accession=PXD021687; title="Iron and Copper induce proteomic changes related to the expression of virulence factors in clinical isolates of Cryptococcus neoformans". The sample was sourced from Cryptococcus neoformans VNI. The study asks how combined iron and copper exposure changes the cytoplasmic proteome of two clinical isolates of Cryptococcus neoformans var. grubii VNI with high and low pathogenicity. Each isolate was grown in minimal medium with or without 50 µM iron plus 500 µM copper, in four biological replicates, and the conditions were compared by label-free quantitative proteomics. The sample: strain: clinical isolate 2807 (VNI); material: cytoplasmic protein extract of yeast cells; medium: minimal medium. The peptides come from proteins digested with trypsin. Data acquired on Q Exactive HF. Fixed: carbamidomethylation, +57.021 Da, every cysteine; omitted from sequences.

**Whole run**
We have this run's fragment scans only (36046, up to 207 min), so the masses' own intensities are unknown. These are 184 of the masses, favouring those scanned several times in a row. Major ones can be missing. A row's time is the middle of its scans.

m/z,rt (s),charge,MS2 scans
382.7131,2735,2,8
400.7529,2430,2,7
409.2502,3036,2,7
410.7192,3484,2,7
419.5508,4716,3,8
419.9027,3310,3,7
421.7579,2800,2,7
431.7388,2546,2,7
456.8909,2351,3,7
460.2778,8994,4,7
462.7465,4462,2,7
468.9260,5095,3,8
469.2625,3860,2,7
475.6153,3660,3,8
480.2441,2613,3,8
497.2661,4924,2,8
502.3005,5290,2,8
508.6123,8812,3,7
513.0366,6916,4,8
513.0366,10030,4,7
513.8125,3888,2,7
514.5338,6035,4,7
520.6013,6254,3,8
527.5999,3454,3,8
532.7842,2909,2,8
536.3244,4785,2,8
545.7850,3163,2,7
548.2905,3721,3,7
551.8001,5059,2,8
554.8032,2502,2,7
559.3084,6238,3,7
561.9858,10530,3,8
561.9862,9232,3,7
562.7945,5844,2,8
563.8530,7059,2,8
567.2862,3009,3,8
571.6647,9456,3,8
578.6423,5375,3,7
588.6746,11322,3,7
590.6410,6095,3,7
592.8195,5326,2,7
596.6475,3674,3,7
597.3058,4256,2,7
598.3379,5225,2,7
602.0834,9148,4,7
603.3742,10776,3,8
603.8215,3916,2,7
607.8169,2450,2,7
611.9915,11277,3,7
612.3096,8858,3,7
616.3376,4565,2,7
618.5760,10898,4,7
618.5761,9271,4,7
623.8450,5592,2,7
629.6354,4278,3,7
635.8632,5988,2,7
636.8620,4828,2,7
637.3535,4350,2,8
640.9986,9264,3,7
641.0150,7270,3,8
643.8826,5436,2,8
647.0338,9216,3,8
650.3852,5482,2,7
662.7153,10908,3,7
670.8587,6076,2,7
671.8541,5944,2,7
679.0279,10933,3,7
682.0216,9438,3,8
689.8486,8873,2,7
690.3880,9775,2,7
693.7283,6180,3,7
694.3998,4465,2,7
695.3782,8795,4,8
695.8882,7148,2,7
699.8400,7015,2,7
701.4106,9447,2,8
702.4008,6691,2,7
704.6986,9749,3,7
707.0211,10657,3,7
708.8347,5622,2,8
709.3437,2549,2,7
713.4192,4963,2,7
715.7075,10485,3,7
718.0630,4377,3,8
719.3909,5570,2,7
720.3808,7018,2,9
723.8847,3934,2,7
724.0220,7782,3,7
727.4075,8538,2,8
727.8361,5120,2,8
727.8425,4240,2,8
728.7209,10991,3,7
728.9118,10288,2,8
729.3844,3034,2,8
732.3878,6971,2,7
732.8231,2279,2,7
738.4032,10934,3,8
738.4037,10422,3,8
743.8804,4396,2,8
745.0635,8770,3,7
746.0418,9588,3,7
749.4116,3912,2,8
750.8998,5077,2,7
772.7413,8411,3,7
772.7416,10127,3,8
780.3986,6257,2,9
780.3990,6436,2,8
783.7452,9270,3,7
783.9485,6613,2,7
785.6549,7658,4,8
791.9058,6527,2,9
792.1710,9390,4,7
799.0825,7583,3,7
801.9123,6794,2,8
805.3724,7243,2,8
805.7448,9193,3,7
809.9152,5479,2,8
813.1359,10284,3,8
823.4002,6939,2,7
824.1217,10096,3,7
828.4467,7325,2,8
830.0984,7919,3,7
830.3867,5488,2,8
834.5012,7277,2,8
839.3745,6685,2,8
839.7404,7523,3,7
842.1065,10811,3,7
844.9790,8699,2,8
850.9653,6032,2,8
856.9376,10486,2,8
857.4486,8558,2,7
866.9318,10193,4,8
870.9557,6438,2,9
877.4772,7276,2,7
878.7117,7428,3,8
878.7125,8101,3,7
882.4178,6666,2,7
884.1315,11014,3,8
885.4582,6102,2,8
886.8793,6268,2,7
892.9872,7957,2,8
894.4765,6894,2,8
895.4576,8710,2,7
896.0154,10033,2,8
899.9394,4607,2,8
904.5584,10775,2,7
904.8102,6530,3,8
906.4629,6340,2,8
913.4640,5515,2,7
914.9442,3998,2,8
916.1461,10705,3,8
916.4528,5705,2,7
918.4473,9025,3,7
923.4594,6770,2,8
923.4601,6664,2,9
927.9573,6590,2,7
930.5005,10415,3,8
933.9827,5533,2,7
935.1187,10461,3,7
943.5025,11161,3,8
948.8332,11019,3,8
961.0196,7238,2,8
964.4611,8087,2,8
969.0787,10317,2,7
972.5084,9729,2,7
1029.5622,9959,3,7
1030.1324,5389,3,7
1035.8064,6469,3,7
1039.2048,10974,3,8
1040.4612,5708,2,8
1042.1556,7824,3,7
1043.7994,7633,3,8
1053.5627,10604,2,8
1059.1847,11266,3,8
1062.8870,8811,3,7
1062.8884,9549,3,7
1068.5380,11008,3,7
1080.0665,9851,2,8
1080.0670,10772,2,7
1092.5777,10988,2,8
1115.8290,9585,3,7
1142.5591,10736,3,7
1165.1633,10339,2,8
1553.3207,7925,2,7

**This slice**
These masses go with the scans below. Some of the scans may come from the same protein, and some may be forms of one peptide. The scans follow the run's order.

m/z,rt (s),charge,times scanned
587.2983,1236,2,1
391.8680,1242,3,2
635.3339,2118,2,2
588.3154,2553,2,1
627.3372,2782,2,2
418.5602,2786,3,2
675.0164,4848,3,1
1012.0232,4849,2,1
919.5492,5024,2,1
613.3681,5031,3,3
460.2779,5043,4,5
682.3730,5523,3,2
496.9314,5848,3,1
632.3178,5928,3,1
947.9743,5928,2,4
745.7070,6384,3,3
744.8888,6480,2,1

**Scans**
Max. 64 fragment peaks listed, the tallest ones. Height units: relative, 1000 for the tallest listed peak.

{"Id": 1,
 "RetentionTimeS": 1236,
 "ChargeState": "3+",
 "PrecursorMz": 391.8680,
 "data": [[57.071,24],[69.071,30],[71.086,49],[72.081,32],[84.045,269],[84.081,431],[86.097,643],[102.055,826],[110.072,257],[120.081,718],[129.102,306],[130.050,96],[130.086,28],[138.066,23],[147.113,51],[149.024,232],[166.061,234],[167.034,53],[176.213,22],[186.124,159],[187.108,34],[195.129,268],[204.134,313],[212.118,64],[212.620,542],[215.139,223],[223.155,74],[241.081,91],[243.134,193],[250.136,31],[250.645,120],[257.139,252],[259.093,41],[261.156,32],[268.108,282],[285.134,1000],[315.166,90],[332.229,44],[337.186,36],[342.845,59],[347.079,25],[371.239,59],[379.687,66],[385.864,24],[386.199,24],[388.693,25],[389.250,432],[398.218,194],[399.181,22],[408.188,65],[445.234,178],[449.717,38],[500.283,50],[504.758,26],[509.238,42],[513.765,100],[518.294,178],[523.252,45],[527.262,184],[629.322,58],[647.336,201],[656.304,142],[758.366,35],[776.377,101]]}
Peak identities:
imm(E-H2O): 84.05
imm(K-NH3): 84.08
imm(L/I): 86.10
imm(E): 102.06
imm(H): 110.07
imm(F): 120.08
y1-H2O: 129.10
y1-NH3: 130.09
y1: 147.11
y2-H2O: 186.12
y2-NH3: 187.11
y4++: 195.13
y2: 204.13
internal IE-CO: 215.14
internal EE-H2O: 241.08
internal IE: 243.13
y5-H2O++: 250.65
a2: 257.14
internal EE: 259.09
b2: 285.13
y6-H2O++: 315.17
y3: 332.23
y9+++: 342.85
y4-H2O: 371.24
y7-H2O++: 379.69
precursor-H2O+++: 385.86
precursor-H2O+++ 13C: 386.20
y7++: 388.69
y4: 389.25
b3: 398.22
y8++: 445.23
y5-H2O: 500.28
y9-H2O++: 504.76
internal HIEE: 509.24
y9++: 513.77
y5: 518.29
b4: 527.26
y6-H2O: 629.32
y6: 647.34
b5: 656.30
y7-H2O: 758.37
y7: 776.38
Match: FHIEEEGKGK
Confidence: 99%

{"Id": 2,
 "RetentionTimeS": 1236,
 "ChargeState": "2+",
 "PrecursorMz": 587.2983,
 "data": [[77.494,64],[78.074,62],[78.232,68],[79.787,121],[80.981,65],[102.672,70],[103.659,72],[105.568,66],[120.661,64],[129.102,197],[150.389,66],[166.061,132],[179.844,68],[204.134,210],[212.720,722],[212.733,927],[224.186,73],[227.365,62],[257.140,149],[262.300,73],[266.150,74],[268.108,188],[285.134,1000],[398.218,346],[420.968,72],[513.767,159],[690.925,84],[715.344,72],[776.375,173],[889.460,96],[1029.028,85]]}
Same neutral mass as scan 1, in a different charge state and at about the same time. Shared peaks include that scan's b2, b3, y2, y7 and y9++.
Peak identities:
y1-H2O: 129.10
y2: 204.13
a2: 257.14
b2: 285.13
b3: 398.22
y9++: 513.77
y7: 776.38
y8: 889.46
Match: FHIEEEGKGK
Confidence: 90%

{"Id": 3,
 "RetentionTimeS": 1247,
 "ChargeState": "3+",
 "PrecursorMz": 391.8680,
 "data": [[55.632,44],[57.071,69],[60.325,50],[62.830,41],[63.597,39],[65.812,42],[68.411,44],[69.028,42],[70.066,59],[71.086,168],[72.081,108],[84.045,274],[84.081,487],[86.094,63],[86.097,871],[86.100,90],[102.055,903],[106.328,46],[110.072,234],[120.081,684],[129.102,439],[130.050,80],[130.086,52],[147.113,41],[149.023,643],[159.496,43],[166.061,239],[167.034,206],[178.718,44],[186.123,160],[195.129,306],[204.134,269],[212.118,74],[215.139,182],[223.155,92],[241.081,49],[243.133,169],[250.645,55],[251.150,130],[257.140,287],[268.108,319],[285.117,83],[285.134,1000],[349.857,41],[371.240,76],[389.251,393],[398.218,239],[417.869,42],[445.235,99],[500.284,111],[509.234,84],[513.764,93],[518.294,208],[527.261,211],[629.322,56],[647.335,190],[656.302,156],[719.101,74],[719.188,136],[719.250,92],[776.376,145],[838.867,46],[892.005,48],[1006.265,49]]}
The same precursor as scan 1 and at about the same time. The peaks in common include scan 1's y2, y4, y4++, y5, y6, y7, y8++ and y9++.
Peak identities:
imm(E-H2O): 84.05
imm(K-NH3): 84.08
imm(L/I): 86.10
imm(E): 102.06
imm(H): 110.07
imm(F): 120.08
y1-H2O: 129.10
y1-NH3: 130.09
y1: 147.11
y2-H2O: 186.12
y4++: 195.13
y2: 204.13
internal IE-CO: 215.14
internal HI-CO: 223.16
internal IE: 243.13
y5-H2O++: 250.65
internal HI: 251.15
a2: 257.14
b2: 285.13
y4-H2O: 371.24
y4: 389.25
b3: 398.22
y8++: 445.24
y5-H2O: 500.28
internal HIEE: 509.23
y9++: 513.76
y5: 518.29
b4: 527.26
y6-H2O: 629.32
y6: 647.34
b5: 656.30
y7: 776.38
Match: FHIEEEGKGK
Confidence: 99%

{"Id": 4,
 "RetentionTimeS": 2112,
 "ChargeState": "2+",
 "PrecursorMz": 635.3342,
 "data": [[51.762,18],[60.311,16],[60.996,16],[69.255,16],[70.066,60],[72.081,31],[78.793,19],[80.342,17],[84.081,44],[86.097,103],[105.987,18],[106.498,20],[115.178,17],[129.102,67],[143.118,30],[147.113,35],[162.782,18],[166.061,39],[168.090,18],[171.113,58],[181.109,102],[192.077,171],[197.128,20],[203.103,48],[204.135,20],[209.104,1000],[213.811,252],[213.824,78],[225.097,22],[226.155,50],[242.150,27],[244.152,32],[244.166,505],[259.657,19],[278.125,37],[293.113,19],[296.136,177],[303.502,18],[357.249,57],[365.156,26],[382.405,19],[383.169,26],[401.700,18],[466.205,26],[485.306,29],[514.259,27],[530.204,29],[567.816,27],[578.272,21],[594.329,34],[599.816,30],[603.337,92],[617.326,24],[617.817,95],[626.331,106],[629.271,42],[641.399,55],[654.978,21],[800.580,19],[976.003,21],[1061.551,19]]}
Peak identities:
imm(P): 70.07
imm(V): 72.08
imm(K-NH3): 84.08
imm(L/I): 86.10
y1-H2O: 129.10
y1: 147.11
a2: 181.11
b2: 209.10
internal HS: 225.10
y2-H2O: 226.16
internal QL: 242.15
y2: 244.17
b3-H2O: 278.13
b3: 296.14
y3: 357.25
b4-H2O: 365.16
b4: 383.17
b5-CH4SO: 466.21
y4: 485.31
b5: 530.20
y11-CH4SO++: 567.82
y11++: 599.82
precursor-CH4SO++: 603.34
precursor-H2O++: 626.33
b6: 629.27
y6: 641.40
Match: AHSSM(+15.99)VGVQLPK
Confidence: 99%

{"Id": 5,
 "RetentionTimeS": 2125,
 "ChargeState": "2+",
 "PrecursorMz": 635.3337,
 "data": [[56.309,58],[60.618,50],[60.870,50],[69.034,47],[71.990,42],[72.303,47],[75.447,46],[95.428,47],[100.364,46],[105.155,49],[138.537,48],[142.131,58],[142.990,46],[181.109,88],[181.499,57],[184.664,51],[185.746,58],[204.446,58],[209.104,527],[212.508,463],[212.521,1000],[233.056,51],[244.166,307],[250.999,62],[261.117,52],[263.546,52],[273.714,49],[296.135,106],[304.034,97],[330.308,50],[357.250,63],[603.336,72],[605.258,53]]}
The same precursor as scan 4 and at about the same time. Recurring here: that scan's b2, b3, y2 and y3.
Peak identities:
a2: 181.11
b2: 209.10
y2: 244.17
b3: 296.14
y3: 357.25
precursor-CH4SO++: 603.34
Match: AHSSM(+15.99)VGVQLPK
Confidence: 90%

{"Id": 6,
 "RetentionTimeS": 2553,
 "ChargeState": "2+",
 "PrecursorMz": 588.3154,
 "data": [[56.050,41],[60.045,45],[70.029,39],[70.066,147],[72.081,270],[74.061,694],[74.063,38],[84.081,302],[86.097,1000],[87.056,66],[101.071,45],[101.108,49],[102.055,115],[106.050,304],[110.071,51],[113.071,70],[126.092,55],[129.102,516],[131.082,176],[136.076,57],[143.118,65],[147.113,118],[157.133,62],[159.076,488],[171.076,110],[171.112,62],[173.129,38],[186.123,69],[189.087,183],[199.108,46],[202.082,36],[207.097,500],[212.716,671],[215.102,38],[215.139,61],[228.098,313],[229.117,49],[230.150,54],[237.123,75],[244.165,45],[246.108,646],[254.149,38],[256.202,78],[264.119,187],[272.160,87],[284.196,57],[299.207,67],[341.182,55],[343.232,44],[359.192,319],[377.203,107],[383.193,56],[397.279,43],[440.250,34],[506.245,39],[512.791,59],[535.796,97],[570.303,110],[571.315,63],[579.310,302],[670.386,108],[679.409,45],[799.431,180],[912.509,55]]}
Peak identities:
imm(S): 60.05
imm(V): 72.08
imm(T): 74.06
imm(K-NH3): 84.08
imm(L/I): 86.10
imm(N): 87.06
a1: 101.11
imm(E): 102.06
y1: 106.05
internal GT-CO: 131.08
internal IG-CO: 143.12
internal GT: 159.08
internal IG: 171.11
y2-H2O: 189.09
y2: 207.10
internal TL: 215.14
internal VE: 229.12
b2: 230.15
y3-H2O: 246.11
internal IGT-H2O: 254.15
y3: 264.12
internal IGT: 272.16
b3: 343.23
y4-H2O: 359.19
y4: 377.20
b4-NH3: 440.25
y5: 506.25
b10++: 535.80
b5: 571.32
precursor-H2O++: 579.31
b6: 670.39
b7: 799.43
b8: 912.51
Match: KTLNNVEIGTS
Confidence: 99%

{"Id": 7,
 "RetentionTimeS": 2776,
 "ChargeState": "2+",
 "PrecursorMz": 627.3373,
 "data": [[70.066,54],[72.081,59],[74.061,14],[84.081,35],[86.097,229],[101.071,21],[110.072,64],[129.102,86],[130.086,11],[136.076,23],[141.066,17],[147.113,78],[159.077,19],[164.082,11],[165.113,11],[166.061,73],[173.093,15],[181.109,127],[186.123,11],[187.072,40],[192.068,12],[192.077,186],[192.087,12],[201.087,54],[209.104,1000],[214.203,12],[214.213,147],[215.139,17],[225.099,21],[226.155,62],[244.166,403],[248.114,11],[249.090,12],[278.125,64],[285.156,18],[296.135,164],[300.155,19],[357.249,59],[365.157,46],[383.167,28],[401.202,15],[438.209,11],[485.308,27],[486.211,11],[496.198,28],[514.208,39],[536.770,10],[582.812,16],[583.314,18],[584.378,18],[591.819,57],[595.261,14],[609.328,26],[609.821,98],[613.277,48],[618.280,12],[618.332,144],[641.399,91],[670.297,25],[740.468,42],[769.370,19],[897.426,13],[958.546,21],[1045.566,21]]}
Compared with scan 5, this peptide measures about 15.99 Da lighter. Recurring here: that scan's b2, b3, y2 and y3.
Peak identities:
imm(P): 70.07
imm(V): 72.08
imm(K-NH3): 84.08
imm(L/I): 86.10
imm(Q): 101.07
imm(H): 110.07
y1-H2O: 129.10
y1-NH3: 130.09
y1: 147.11
a2: 181.11
b2: 209.10
internal HS: 225.10
y2-H2O: 226.16
y2: 244.17
b3-H2O: 278.13
internal GVQ: 285.16
b3: 296.14
y3: 357.25
b4-H2O: 365.16
b4: 383.17
y4: 485.31
a5: 486.21
b5-H2O: 496.20
b5: 514.21
y11-H2O++: 582.81
y11-H2O++ 13C: 583.31
y5: 584.38
y11++: 591.82
b6-H2O: 595.26
b6: 613.28
precursor-H2O++: 618.33
y6: 641.40
b7: 670.30
y7: 740.47
b8: 769.37
b9: 897.43
y9: 958.55
y10: 1045.57
Match: AHSSMVGVQLPK
Confidence: 99%

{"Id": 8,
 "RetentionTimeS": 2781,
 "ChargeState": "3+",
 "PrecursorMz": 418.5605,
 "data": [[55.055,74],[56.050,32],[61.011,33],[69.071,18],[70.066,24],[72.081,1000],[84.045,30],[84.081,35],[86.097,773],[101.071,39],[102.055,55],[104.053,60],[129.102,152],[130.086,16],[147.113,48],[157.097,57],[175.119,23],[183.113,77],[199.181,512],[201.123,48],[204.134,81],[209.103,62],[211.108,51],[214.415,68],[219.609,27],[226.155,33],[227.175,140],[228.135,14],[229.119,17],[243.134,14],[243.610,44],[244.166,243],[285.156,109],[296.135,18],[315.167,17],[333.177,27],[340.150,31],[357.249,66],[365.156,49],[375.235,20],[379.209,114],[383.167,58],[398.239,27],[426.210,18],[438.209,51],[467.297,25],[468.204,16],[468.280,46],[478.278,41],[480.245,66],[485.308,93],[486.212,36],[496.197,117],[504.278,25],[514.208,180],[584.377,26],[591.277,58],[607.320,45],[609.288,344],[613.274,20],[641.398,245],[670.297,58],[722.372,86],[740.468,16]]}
Same neutral mass as scan 7, in a different charge state and at about the same time. Recurring here: that scan's b7, y1, y2, y3, y4, y5, y6 and y7.
Peak identities:
imm(P): 70.07
imm(V): 72.08
imm(Q-NH3): 84.05
imm(K-NH3): 84.08
imm(L/I): 86.10
imm(Q): 101.07
imm(M): 104.05
y1-H2O: 129.10
y1-NH3: 130.09
y1: 147.11
internal VG: 157.10
b2: 209.10
y2-H2O: 226.16
internal VQ: 228.14
y2: 244.17
internal GVQ: 285.16
b3: 296.14
y3: 357.25
b4-H2O: 365.16
b4: 383.17
internal GVQL: 398.24
y4-H2O: 467.30
y4-NH3: 468.28
y4: 485.31
a5: 486.21
b5-H2O: 496.20
b5: 514.21
y5: 584.38
b6: 613.27
y6: 641.40
b7: 670.30
y7: 740.47
Match: AHSSMVGVQLPK
Confidence: 99%
Probable second peptide in the scan: IIEFEGK [z=2] - y2 204.13, b2 227.18, y3 333.18, y4 480.25, y5 609.29, y6 722.37

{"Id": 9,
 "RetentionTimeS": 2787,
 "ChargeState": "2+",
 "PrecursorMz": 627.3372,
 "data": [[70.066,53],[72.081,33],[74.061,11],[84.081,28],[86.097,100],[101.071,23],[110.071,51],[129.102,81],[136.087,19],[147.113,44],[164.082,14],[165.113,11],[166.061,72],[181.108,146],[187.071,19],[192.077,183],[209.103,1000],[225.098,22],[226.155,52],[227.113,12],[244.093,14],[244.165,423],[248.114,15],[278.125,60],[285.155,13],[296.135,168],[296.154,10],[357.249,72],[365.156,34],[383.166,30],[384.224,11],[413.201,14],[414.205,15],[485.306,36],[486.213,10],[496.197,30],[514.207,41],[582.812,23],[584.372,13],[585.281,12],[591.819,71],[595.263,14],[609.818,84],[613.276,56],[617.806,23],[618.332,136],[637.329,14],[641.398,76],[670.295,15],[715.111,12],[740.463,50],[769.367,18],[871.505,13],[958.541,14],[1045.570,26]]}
Same neutral mass as scan 8, in a different charge state and at about the same time. Recurring here: that scan's b7, y1, y2, y3, y4, y5, y6 and y7.
Peak identities:
imm(P): 70.07
imm(V): 72.08
imm(K-NH3): 84.08
imm(L/I): 86.10
imm(Q): 101.07
imm(H): 110.07
y1-H2O: 129.10
y1: 147.11
a2: 181.11
b2: 209.10
internal HS: 225.10
y2-H2O: 226.16
y2: 244.17
b3-H2O: 278.13
internal GVQ: 285.16
b3: 296.14
y3: 357.25
b4-H2O: 365.16
b4: 383.17
internal VGVQ: 384.22
y4: 485.31
a5: 486.21
b5-H2O: 496.20
b5: 514.21
y11-H2O++: 582.81
y5: 584.37
a6: 585.28
y11++: 591.82
b6-H2O: 595.26
b6: 613.28
precursor-H2O++: 618.33
y6: 641.40
b7: 670.30
y7: 740.46
b8: 769.37
y8: 871.51
y9: 958.54
y10: 1045.57
Match: AHSSMVGVQLPK
Confidence: 99%

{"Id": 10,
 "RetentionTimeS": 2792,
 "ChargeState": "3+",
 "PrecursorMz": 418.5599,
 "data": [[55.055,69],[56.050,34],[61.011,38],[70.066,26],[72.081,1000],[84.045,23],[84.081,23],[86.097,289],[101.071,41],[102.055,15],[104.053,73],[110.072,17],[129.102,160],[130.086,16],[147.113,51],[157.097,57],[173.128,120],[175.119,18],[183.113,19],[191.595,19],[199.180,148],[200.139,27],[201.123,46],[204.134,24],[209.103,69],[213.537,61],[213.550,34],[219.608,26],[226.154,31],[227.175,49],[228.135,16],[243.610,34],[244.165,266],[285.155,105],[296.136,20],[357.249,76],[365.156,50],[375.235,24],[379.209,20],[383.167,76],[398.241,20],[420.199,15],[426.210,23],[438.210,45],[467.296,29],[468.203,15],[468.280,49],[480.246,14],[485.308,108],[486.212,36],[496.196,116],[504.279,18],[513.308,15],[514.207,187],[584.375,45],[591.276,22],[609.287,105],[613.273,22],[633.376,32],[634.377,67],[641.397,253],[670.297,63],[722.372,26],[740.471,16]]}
Same precursor as scan 8 and at about the same time. The peaks in common include scan 8's b7, y1, y2, y3, y4, y5, y6 and y7.
Peak identities:
imm(P): 70.07
imm(V): 72.08
imm(Q-NH3): 84.05
imm(K-NH3): 84.08
imm(L/I): 86.10
imm(Q): 101.07
imm(M): 104.05
imm(H): 110.07
y1-H2O: 129.10
y1-NH3: 130.09
y1: 147.11
internal VG: 157.10
internal VQ-CO: 200.14
b2: 209.10
y2-H2O: 226.15
internal VQ: 228.14
y2: 244.17
internal GVQ: 285.16
b3: 296.14
y3: 357.25
b4-H2O: 365.16
b4: 383.17
internal GVQL: 398.24
y4-H2O: 467.30
y4-NH3: 468.28
y4: 485.31
a5: 486.21
b5-H2O: 496.20
b5: 514.21
y5: 584.38
b6: 613.27
y6: 641.40
b7: 670.30
y7: 740.47
Match: AHSSMVGVQLPK
Confidence: 99%

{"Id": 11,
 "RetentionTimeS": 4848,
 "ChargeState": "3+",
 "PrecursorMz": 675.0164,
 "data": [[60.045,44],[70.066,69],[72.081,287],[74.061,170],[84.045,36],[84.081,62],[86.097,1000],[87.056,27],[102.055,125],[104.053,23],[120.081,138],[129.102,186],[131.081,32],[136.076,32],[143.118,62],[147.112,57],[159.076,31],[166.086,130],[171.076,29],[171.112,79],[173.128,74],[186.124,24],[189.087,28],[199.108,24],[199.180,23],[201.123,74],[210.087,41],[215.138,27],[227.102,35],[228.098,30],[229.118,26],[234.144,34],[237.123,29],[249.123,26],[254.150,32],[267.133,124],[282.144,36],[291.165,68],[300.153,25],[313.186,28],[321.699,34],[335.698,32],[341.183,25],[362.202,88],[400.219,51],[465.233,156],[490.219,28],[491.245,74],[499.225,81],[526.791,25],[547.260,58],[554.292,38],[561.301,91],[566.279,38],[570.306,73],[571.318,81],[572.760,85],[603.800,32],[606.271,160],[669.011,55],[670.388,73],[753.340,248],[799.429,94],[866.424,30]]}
Against scan 6, this peptide measures about 847.41 Da heavier. The peaks in common include that scan's b5, b6 and b7.
Peak identities:
imm(S): 60.05
imm(V): 72.08
y1++: 74.06
imm(E-H2O): 84.05
imm(K-NH3): 84.08
imm(L/I): 86.10
imm(N): 87.06
imm(E): 102.06
imm(F): 120.08
y1-H2O: 129.10
internal GT-CO: 131.08
internal IG-CO: 143.12
y1: 147.11
internal GT: 159.08
internal TS-H2O: 171.08
internal IG: 171.11
internal SL-CO: 173.13
internal TS: 189.09
internal SL: 201.12
internal TL: 215.14
internal VE: 229.12
y2: 234.14
y5-H2O++: 237.12
internal EIG-H2O: 282.14
y3: 291.17
internal EIG: 300.15
b6++: 335.70
y4: 362.20
b7++: 400.22
y5: 491.25
b10-H2O++: 526.79
y11-H2O++: 547.26
b5-NH3: 554.29
b11-H2O++: 570.31
b5: 571.32
y12-H2O++: 603.80
y6: 606.27
precursor-H2O+++: 669.01
b6: 670.39
y7: 753.34
b7: 799.43
y8: 866.42
Match: KTLNNVEIGTSLFDEAGSK
Confidence: 99%

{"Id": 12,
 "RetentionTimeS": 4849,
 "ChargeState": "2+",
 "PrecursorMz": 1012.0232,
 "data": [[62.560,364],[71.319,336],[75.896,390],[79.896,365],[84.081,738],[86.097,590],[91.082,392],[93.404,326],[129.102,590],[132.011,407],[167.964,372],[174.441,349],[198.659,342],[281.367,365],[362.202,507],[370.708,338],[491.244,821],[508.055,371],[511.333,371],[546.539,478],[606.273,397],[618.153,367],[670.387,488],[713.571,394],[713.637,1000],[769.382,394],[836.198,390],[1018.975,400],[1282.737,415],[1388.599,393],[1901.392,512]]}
Same neutral mass as scan 11, at another charge and at about the same time. The peaks in common include that scan's b6, y4, y5 and y6.
Peak identities:
imm(K-NH3): 84.08
imm(L/I): 86.10
y1-H2O: 129.10
y4: 362.20
y5: 491.24
y6: 606.27
b6: 670.39
Match: KTLNNVEIGTSLFDEAGSK
Confidence: 60%

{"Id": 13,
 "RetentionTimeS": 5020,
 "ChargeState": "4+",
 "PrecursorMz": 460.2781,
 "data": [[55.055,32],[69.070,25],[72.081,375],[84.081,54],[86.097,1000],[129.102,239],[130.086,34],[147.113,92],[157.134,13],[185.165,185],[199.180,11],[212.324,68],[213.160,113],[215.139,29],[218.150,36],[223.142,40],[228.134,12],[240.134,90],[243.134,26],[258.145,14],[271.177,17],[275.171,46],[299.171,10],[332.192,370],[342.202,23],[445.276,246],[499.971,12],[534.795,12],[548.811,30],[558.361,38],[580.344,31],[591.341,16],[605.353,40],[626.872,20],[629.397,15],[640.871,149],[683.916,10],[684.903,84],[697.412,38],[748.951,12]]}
Peak identities:
imm(V): 72.08
imm(K-NH3): 84.08
imm(L/I): 86.10
y1-H2O: 129.10
y1-NH3: 130.09
y1: 147.11
a2: 185.17
b2: 213.16
internal LE-CO: 215.14
y2: 218.15
y5++: 223.14
internal LGG: 228.13
internal LE: 243.13
y3-NH3: 258.15
y3: 275.17
internal LGGA: 299.17
y4: 332.19
b3: 342.20
y5: 445.28
b9++: 548.81
y6: 558.36
y16+++: 580.34
b10++: 605.35
y7: 629.40
b11++: 640.87
y13++: 684.90
b12++: 697.41
y14++: 748.95
Match: VLEKPERPFLAILGGAK
Confidence: 99%

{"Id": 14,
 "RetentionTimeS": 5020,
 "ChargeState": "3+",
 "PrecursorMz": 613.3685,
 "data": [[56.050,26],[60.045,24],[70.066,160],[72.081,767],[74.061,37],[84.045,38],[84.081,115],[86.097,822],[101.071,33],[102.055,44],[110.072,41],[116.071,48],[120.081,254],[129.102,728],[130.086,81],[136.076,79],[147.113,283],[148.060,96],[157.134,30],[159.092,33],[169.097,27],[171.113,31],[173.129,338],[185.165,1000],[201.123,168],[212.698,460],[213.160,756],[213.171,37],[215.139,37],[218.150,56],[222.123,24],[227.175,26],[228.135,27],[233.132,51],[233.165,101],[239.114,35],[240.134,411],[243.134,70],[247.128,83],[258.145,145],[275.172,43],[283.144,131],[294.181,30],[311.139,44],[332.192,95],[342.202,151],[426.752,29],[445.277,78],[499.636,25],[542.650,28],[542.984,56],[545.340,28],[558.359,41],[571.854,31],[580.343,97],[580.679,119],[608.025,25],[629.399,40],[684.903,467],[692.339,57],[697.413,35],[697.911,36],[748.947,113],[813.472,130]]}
Same neutral mass as scan 13, at another charge and at about the same time. The peaks in common include scan 13's y3, y4, y5, y6, y7, y13++, y14++ and y16+++.
Peak identities:
imm(P): 70.07
imm(V): 72.08
y1++: 74.06
imm(E-H2O): 84.05
imm(K-NH3): 84.08
imm(L/I): 86.10
imm(E): 102.06
imm(F): 120.08
y1-H2O: 129.10
y1-NH3: 130.09
y1: 147.11
internal LG: 171.11
a2: 185.17
y2-NH3: 201.12
b2: 213.16
internal LE-CO: 215.14
y2: 218.15
internal IL: 227.18
internal LGG: 228.14
internal LE: 243.13
y3-NH3: 258.15
y3: 275.17
y4: 332.19
b3: 342.20
b7++: 426.75
y5: 445.28
y14+++: 499.64
y15+++: 542.65
y6: 558.36
y11++: 571.85
y16+++: 580.34
y16+++ 13C: 580.68
y7: 629.40
y13++: 684.90
b12++: 697.41
b12++ 13C: 697.91
y14++: 748.95
y15++: 813.47
Match: VLEKPERPFLAILGGAK
Confidence: 99%

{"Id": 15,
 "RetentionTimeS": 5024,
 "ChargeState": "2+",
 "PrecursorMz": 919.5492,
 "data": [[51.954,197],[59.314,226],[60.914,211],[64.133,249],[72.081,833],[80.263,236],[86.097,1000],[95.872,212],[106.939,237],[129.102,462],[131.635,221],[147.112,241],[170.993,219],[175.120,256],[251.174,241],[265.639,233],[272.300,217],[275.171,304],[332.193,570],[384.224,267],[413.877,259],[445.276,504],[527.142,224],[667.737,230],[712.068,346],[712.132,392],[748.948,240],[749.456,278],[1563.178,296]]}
Same neutral mass as scan 14, at another charge and at about the same time. Shared peaks include scan 14's y1, y3, y4, y5 and y14++.
Peak identities:
imm(V): 72.08
imm(L/I): 86.10
y1-H2O: 129.10
y1: 147.11
y3: 275.17
y4: 332.19
y5: 445.28
y14++: 748.95
y14++ 13C: 749.46
Match: VLEKPERPFLAILGGAK
Confidence: 90%

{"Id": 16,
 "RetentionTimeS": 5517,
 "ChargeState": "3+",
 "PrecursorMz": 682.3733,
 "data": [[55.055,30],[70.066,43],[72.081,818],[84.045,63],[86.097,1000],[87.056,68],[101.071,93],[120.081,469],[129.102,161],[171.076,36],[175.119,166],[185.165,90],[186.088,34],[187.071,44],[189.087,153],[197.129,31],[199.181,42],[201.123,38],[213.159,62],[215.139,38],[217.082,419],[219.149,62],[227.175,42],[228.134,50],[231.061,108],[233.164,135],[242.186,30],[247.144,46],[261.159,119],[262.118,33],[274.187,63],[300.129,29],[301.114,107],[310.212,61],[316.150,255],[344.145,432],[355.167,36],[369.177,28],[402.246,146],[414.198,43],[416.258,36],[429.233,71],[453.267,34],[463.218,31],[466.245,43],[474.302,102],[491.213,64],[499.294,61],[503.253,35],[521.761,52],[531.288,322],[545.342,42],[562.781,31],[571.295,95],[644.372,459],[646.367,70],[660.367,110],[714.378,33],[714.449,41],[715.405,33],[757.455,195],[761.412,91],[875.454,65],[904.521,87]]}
Peak identities:
imm(V): 72.08
imm(E-H2O): 84.05
imm(L/I): 86.10
imm(N): 87.06
imm(Q): 101.07
imm(F): 120.08
y1: 175.12
internal VL-CO: 185.17
internal GQ: 186.09
internal GE: 187.07
a2: 189.09
internal LL-CO: 199.18
internal VL: 213.16
b2: 217.08
internal VF-CO: 219.15
internal LL: 227.18
internal QV: 228.13
internal FL-CO: 233.16
internal LK: 242.19
internal VF: 247.14
internal FL: 261.16
internal NGQ: 300.13
internal GEN: 301.11
b3: 316.15
y3: 402.25
b4: 429.23
b10++: 521.76
y4: 531.29
b11-NH3++: 562.78
b11++: 571.30
y5: 644.37
y6: 757.46
y7: 904.52
Match: SEVLKGENGQVFLLENLR
Confidence: 99%

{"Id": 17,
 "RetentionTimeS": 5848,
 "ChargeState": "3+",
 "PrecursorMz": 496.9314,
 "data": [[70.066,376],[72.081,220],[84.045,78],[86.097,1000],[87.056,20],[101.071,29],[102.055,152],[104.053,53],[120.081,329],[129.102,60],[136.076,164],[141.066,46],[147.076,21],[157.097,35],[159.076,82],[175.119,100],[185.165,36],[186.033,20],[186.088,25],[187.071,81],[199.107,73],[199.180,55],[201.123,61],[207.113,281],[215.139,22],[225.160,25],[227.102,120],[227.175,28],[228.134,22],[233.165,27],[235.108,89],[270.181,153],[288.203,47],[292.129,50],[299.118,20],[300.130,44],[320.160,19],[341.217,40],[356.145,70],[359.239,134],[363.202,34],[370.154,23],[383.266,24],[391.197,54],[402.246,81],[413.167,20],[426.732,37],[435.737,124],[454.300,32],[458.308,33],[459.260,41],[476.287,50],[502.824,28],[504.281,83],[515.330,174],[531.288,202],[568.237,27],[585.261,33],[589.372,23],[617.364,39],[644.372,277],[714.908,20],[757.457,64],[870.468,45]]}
Against scan 16, this peptide measures about 556.33 Da lighter. Shared peaks include that scan's y1, y3, y4, y5 and y6.
Peak identities:
imm(V): 72.08
imm(E-H2O): 84.05
imm(L/I): 86.10
imm(N): 87.06
imm(Q): 101.07
imm(E): 102.06
imm(F): 120.08
a2: 159.08
y1: 175.12
internal GQ: 186.09
b2: 187.07
internal LL-CO: 199.18
internal LL: 227.18
internal QV: 228.13
y2: 288.20
internal NGQ: 300.13
y3: 402.25
y4: 531.29
b6-NH3: 568.24
b6: 585.26
y5: 644.37
y6: 757.46
Match: GENGQVFLLENLR
Confidence: 99%
Probable second peptide in the scan: AYGVLLPEEGVALR [z=3] - b2 235.11, b3 292.13, y3 359.24, b4 391.20, y4 458.31, b5 504.28, y5 515.33, b6 617.36, y8 870.47

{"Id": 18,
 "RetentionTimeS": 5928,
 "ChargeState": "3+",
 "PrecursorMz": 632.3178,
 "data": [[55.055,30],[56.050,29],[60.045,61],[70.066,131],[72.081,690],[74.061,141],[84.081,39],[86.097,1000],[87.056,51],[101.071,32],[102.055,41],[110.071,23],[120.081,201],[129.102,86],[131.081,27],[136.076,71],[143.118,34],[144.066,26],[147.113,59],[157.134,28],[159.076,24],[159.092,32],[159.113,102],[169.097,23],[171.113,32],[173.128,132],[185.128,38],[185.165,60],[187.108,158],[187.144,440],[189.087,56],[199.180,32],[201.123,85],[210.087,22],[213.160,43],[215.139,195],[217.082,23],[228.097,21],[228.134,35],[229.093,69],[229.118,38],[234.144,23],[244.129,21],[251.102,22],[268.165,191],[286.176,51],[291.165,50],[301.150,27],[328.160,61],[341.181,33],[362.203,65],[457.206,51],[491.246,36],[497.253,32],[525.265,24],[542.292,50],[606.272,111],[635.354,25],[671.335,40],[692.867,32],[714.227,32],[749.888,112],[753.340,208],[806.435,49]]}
Relative to scan 11, the neutral mass is about 128.10 Da lighter. Recurring here: scan 11's y1, y1++, y2, y3, y4, y5, y6 and y7. Shifted by that mass: that scan's b6 to 542.29 (b5 here), b7 to 671.34 (b6 here).
Peak identities:
imm(S): 60.05
imm(V): 72.08
y1++: 74.06
imm(K-NH3): 84.08
imm(L/I): 86.10
imm(N): 87.06
imm(E): 102.06
imm(F): 120.08
y1-H2O: 129.10
internal GT-CO: 131.08
internal IG-CO: 143.12
y1: 147.11
internal GT: 159.08
internal IG: 171.11
internal SL-CO: 173.13
a2: 187.14
internal TS: 189.09
internal SL: 201.12
b2: 215.14
internal LN: 228.13
internal NN: 229.09
internal VE: 229.12
y2: 234.14
y3: 291.17
internal NNV: 328.16
y4: 362.20
internal NNVE: 457.21
y5: 491.25
b5-NH3: 525.27
b5: 542.29
y6: 606.27
b6: 671.34
y7: 753.34
Match: TLNNVEIGTSLFDEAGSK
Confidence: 99%

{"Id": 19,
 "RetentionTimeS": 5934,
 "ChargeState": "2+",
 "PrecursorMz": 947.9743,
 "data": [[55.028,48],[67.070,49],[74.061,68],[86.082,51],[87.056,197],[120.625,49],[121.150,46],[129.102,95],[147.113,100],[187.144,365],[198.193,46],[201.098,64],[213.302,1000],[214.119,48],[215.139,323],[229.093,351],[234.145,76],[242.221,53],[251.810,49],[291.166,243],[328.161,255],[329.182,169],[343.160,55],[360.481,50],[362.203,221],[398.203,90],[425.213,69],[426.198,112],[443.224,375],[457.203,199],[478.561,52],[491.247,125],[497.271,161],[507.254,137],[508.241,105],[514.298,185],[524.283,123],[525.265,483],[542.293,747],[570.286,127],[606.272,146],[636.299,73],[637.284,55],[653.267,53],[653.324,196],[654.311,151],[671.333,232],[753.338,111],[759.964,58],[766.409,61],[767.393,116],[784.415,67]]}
Same neutral mass as scan 18, at another charge and at about the same time. Recurring here: that scan's b6, y1, y2, y3, y4, y5, y6 and y7.
Peak identities:
a1: 74.06
imm(N): 87.06
y1-H2O: 129.10
y1: 147.11
a2: 187.14
internal NN-CO: 201.10
internal NV: 214.12
b2: 215.14
internal NN: 229.09
y2: 234.15
y3: 291.17
internal NNV: 328.16
b3: 329.18
internal NVE: 343.16
y4: 362.20
b4-H2O: 425.21
b4-NH3: 426.20
b4: 443.22
internal NNVE: 457.20
y5: 491.25
a5: 514.30
b5-H2O: 524.28
b5-NH3: 525.27
b5: 542.29
y6: 606.27
b6-H2O: 653.32
b6-NH3: 654.31
b6: 671.33
y7: 753.34
b7-H2O: 766.41
b7-NH3: 767.39
b7: 784.42
Match: TLNNVEIGTSLFDEAGSK
Confidence: 99%

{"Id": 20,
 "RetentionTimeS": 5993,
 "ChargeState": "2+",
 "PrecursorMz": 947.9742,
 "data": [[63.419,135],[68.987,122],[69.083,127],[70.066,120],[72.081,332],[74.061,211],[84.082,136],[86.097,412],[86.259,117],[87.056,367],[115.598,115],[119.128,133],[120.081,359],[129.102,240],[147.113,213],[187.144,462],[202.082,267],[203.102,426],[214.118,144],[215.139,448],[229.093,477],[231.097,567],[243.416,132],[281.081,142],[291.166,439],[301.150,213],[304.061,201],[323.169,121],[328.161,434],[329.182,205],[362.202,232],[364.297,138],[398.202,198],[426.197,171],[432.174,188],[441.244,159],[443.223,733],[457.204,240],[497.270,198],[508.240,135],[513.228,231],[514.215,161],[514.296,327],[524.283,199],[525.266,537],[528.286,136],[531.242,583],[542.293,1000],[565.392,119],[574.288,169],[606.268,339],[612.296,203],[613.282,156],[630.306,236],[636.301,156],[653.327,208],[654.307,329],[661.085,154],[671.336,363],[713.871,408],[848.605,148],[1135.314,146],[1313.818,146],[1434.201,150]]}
Same precursor as scan 19. The peaks in common include that scan's b3, b4, b5, b6, y1, y3, y4 and y6.
Peak identities:
imm(V): 72.08
a1: 74.06
imm(K-NH3): 84.08
imm(L/I): 86.10
imm(N): 87.06
imm(F): 120.08
y1-H2O: 129.10
y1: 147.11
a2: 187.14
internal NV: 214.12
b2: 215.14
internal NN: 229.09
y3: 291.17
internal NNV: 328.16
b3: 329.18
y4: 362.20
b4-NH3: 426.20
internal LNNV: 441.24
b4: 443.22
internal NNVE: 457.20
a5: 514.30
b5-H2O: 524.28
b5-NH3: 525.27
b5: 542.29
y6: 606.27
b6-H2O: 653.33
b6-NH3: 654.31
b6: 671.34
Match: TLNNVEIGTSLFDEAGSK
Confidence: 99%

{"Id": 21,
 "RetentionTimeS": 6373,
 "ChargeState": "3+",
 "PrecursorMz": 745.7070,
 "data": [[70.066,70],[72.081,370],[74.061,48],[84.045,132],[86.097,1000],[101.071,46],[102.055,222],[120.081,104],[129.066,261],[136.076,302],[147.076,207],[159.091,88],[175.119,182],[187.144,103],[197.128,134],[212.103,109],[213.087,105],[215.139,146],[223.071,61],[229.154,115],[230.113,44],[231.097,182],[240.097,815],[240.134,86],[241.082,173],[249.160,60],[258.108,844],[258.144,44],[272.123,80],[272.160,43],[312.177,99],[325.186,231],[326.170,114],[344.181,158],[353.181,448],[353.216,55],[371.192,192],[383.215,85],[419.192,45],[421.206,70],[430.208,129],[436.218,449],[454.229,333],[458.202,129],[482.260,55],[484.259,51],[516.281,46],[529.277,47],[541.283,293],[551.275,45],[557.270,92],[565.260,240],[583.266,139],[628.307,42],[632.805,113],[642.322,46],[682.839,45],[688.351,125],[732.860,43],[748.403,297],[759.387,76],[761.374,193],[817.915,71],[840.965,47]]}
Peak identities:
imm(V): 72.08
imm(T): 74.06
imm(E-H2O): 84.05
imm(L/I): 86.10
imm(Q): 101.07
a1: 102.06
imm(F): 120.08
imm(Y): 136.08
y1: 175.12
internal LT-CO: 187.14
internal LT-H2O: 197.13
internal TE-H2O: 213.09
internal LT: 215.14
a2: 230.11
internal TE: 231.10
b2-H2O: 240.10
internal GTV-H2O: 240.13
b2-NH3: 241.08
b2: 258.11
internal GTV: 258.14
internal LGT: 272.16
y2: 312.18
internal LTE-H2O: 326.17
internal LTE: 344.18
b3-H2O: 353.18
b3: 371.19
y3: 383.22
internal GTVY: 421.21
b4-H2O: 454.23
y4: 484.26
y5: 541.28
y10++: 551.28
b5-H2O: 583.27
y11++: 632.81
y6: 688.35
y13++: 732.86
y7: 759.39
y14++: 761.37
y15++: 817.92
Match: EQLTELGTVYINDAFGTAHR
Confidence: 99%
Probable second peptide in the scan: VGDWVALPGAGGGLGHLAVQYAK [z=3] - b3 272.12, b4 458.20, b5 557.27, b6 628.31

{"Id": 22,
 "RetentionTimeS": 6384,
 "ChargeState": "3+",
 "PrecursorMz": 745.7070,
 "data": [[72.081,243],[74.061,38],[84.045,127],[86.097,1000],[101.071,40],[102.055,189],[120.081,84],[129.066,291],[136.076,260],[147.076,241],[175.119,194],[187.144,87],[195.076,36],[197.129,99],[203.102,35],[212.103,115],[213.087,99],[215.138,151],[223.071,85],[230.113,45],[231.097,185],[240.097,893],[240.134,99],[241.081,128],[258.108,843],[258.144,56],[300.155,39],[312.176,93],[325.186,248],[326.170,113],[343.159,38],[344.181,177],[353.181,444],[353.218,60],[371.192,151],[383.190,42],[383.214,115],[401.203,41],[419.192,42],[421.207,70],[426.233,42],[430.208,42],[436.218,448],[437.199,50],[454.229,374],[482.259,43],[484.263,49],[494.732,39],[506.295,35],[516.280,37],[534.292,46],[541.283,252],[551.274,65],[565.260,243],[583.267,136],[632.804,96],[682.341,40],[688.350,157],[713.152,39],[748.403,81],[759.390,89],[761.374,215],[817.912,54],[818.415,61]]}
Same precursor as scan 21 and at about the same time. Shared peaks include scan 21's y4, y5, y6, y7, y10++, y11++, y14++ and y15++.
Peak identities:
imm(V): 72.08
imm(T): 74.06
imm(E-H2O): 84.05
imm(L/I): 86.10
imm(Q): 101.07
a1: 102.06
imm(F): 120.08
imm(Y): 136.08
y1: 175.12
internal LT-CO: 187.14
internal LT-H2O: 197.13
internal TE-CO: 203.10
internal TE-H2O: 213.09
internal LT: 215.14
a2: 230.11
internal TE: 231.10
b2-H2O: 240.10
internal GTV-H2O: 240.13
b2-NH3: 241.08
b2: 258.11
internal GTV: 258.14
internal ELG: 300.16
y2: 312.18
internal LTE-H2O: 326.17
internal IND: 343.16
internal LTE: 344.18
b3-H2O: 353.18
b3: 371.19
y3: 383.21
internal TELG: 401.20
internal GTVY: 421.21
b4-H2O: 454.23
y4: 484.26
y9++: 494.73
y5: 541.28
y10++: 551.27
b5-H2O: 583.27
y11++: 632.80
y12++: 682.34
y6: 688.35
y7: 759.39
y14++: 761.37
y15++: 817.91
y15++ 13C: 818.42
Match: EQLTELGTVYINDAFGTAHR
Confidence: 99%

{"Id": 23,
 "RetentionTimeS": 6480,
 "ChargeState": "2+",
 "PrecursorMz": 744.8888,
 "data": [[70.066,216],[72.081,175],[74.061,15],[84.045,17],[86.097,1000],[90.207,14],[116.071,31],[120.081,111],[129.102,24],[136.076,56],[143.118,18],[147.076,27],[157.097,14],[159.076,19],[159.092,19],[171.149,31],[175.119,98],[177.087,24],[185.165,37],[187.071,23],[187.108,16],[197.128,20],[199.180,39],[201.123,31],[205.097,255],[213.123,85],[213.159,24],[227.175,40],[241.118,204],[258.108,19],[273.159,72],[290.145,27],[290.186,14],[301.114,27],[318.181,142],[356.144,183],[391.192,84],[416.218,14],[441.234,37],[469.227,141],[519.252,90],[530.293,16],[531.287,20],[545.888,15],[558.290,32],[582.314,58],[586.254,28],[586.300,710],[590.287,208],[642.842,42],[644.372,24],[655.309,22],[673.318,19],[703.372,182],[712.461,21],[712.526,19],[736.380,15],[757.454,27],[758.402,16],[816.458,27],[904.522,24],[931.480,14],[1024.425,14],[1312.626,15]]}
Same neutral mass as scan 17, in a different charge state, but 11 min later. Recurring here: that scan's b2, y1, y4, y5 and y6.
Peak identities:
imm(V): 72.08
imm(E-H2O): 84.05
imm(L/I): 86.10
imm(F): 120.08
a2: 159.08
y1: 175.12
b2: 187.07
b3: 301.11
y4: 531.29
y5: 644.37
precursor-NH3++: 736.38
y6: 757.45
y7: 904.52
Match: GENGQVFLLENLR
Confidence: 90%

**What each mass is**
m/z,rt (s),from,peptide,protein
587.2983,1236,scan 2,FHIEEEGKGK,Phosphoglycerate kinase (J9VQN8)
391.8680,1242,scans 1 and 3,FHIEEEGKGK,Phosphoglycerate kinase (J9VQN8)
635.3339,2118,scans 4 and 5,AHSSM(+15.99)VGVQLPK,Phosphoglycerate kinase (J9VQN8)
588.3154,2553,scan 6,KTLNNVEIGTS,Phosphoglycerate kinase (J9VQN8)
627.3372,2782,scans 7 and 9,AHSSMVGVQLPK,Phosphoglycerate kinase (J9VQN8)
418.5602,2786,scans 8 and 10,AHSSMVGVQLPK,Phosphoglycerate kinase (J9VQN8)
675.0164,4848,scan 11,KTLNNVEIGTSLFDEAGSK,Phosphoglycerate kinase (J9VQN8)
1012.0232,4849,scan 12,KTLNNVEIGTSLFDEAGSK (uncertain),"Phosphoglycerate kinase (J9VQN8), if the peptide is right"
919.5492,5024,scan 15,VLEKPERPFLAILGGAK,Phosphoglycerate kinase (J9VQN8)
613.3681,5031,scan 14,VLEKPERPFLAILGGAK,Phosphoglycerate kinase (J9VQN8)
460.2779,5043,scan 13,VLEKPERPFLAILGGAK,Phosphoglycerate kinase (J9VQN8)
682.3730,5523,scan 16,SEVLKGENGQVFLLENLR,Phosphoglycerate kinase (J9VQN8)
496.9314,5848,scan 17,GENGQVFLLENLR,Phosphoglycerate kinase (J9VQN8)
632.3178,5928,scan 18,TLNNVEIGTSLFDEAGSK,Phosphoglycerate kinase (J9VQN8)
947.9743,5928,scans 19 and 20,TLNNVEIGTSLFDEAGSK,Phosphoglycerate kinase (J9VQN8)
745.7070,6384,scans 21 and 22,EQLTELGTVYINDAFGTAHR,Phosphoglycerate kinase (J9VQN8)
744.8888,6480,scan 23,GENGQVFLLENLR,Phosphoglycerate kinase (J9VQN8)

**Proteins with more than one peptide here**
- Scans 1, 2, 3, 4, 5, 6, 7, 8, 9, 10, 11, 13, 14, 15, 16, 17, 18, 19, 20, 21, 22 and 23: 9 peptides of Phosphoglycerate kinase (CNAG_03358, J9VQN8). These scans cover residues 106-133, 151-182, 199-215 and 245-263 of its 417 residues. Scan 12 may belong here too.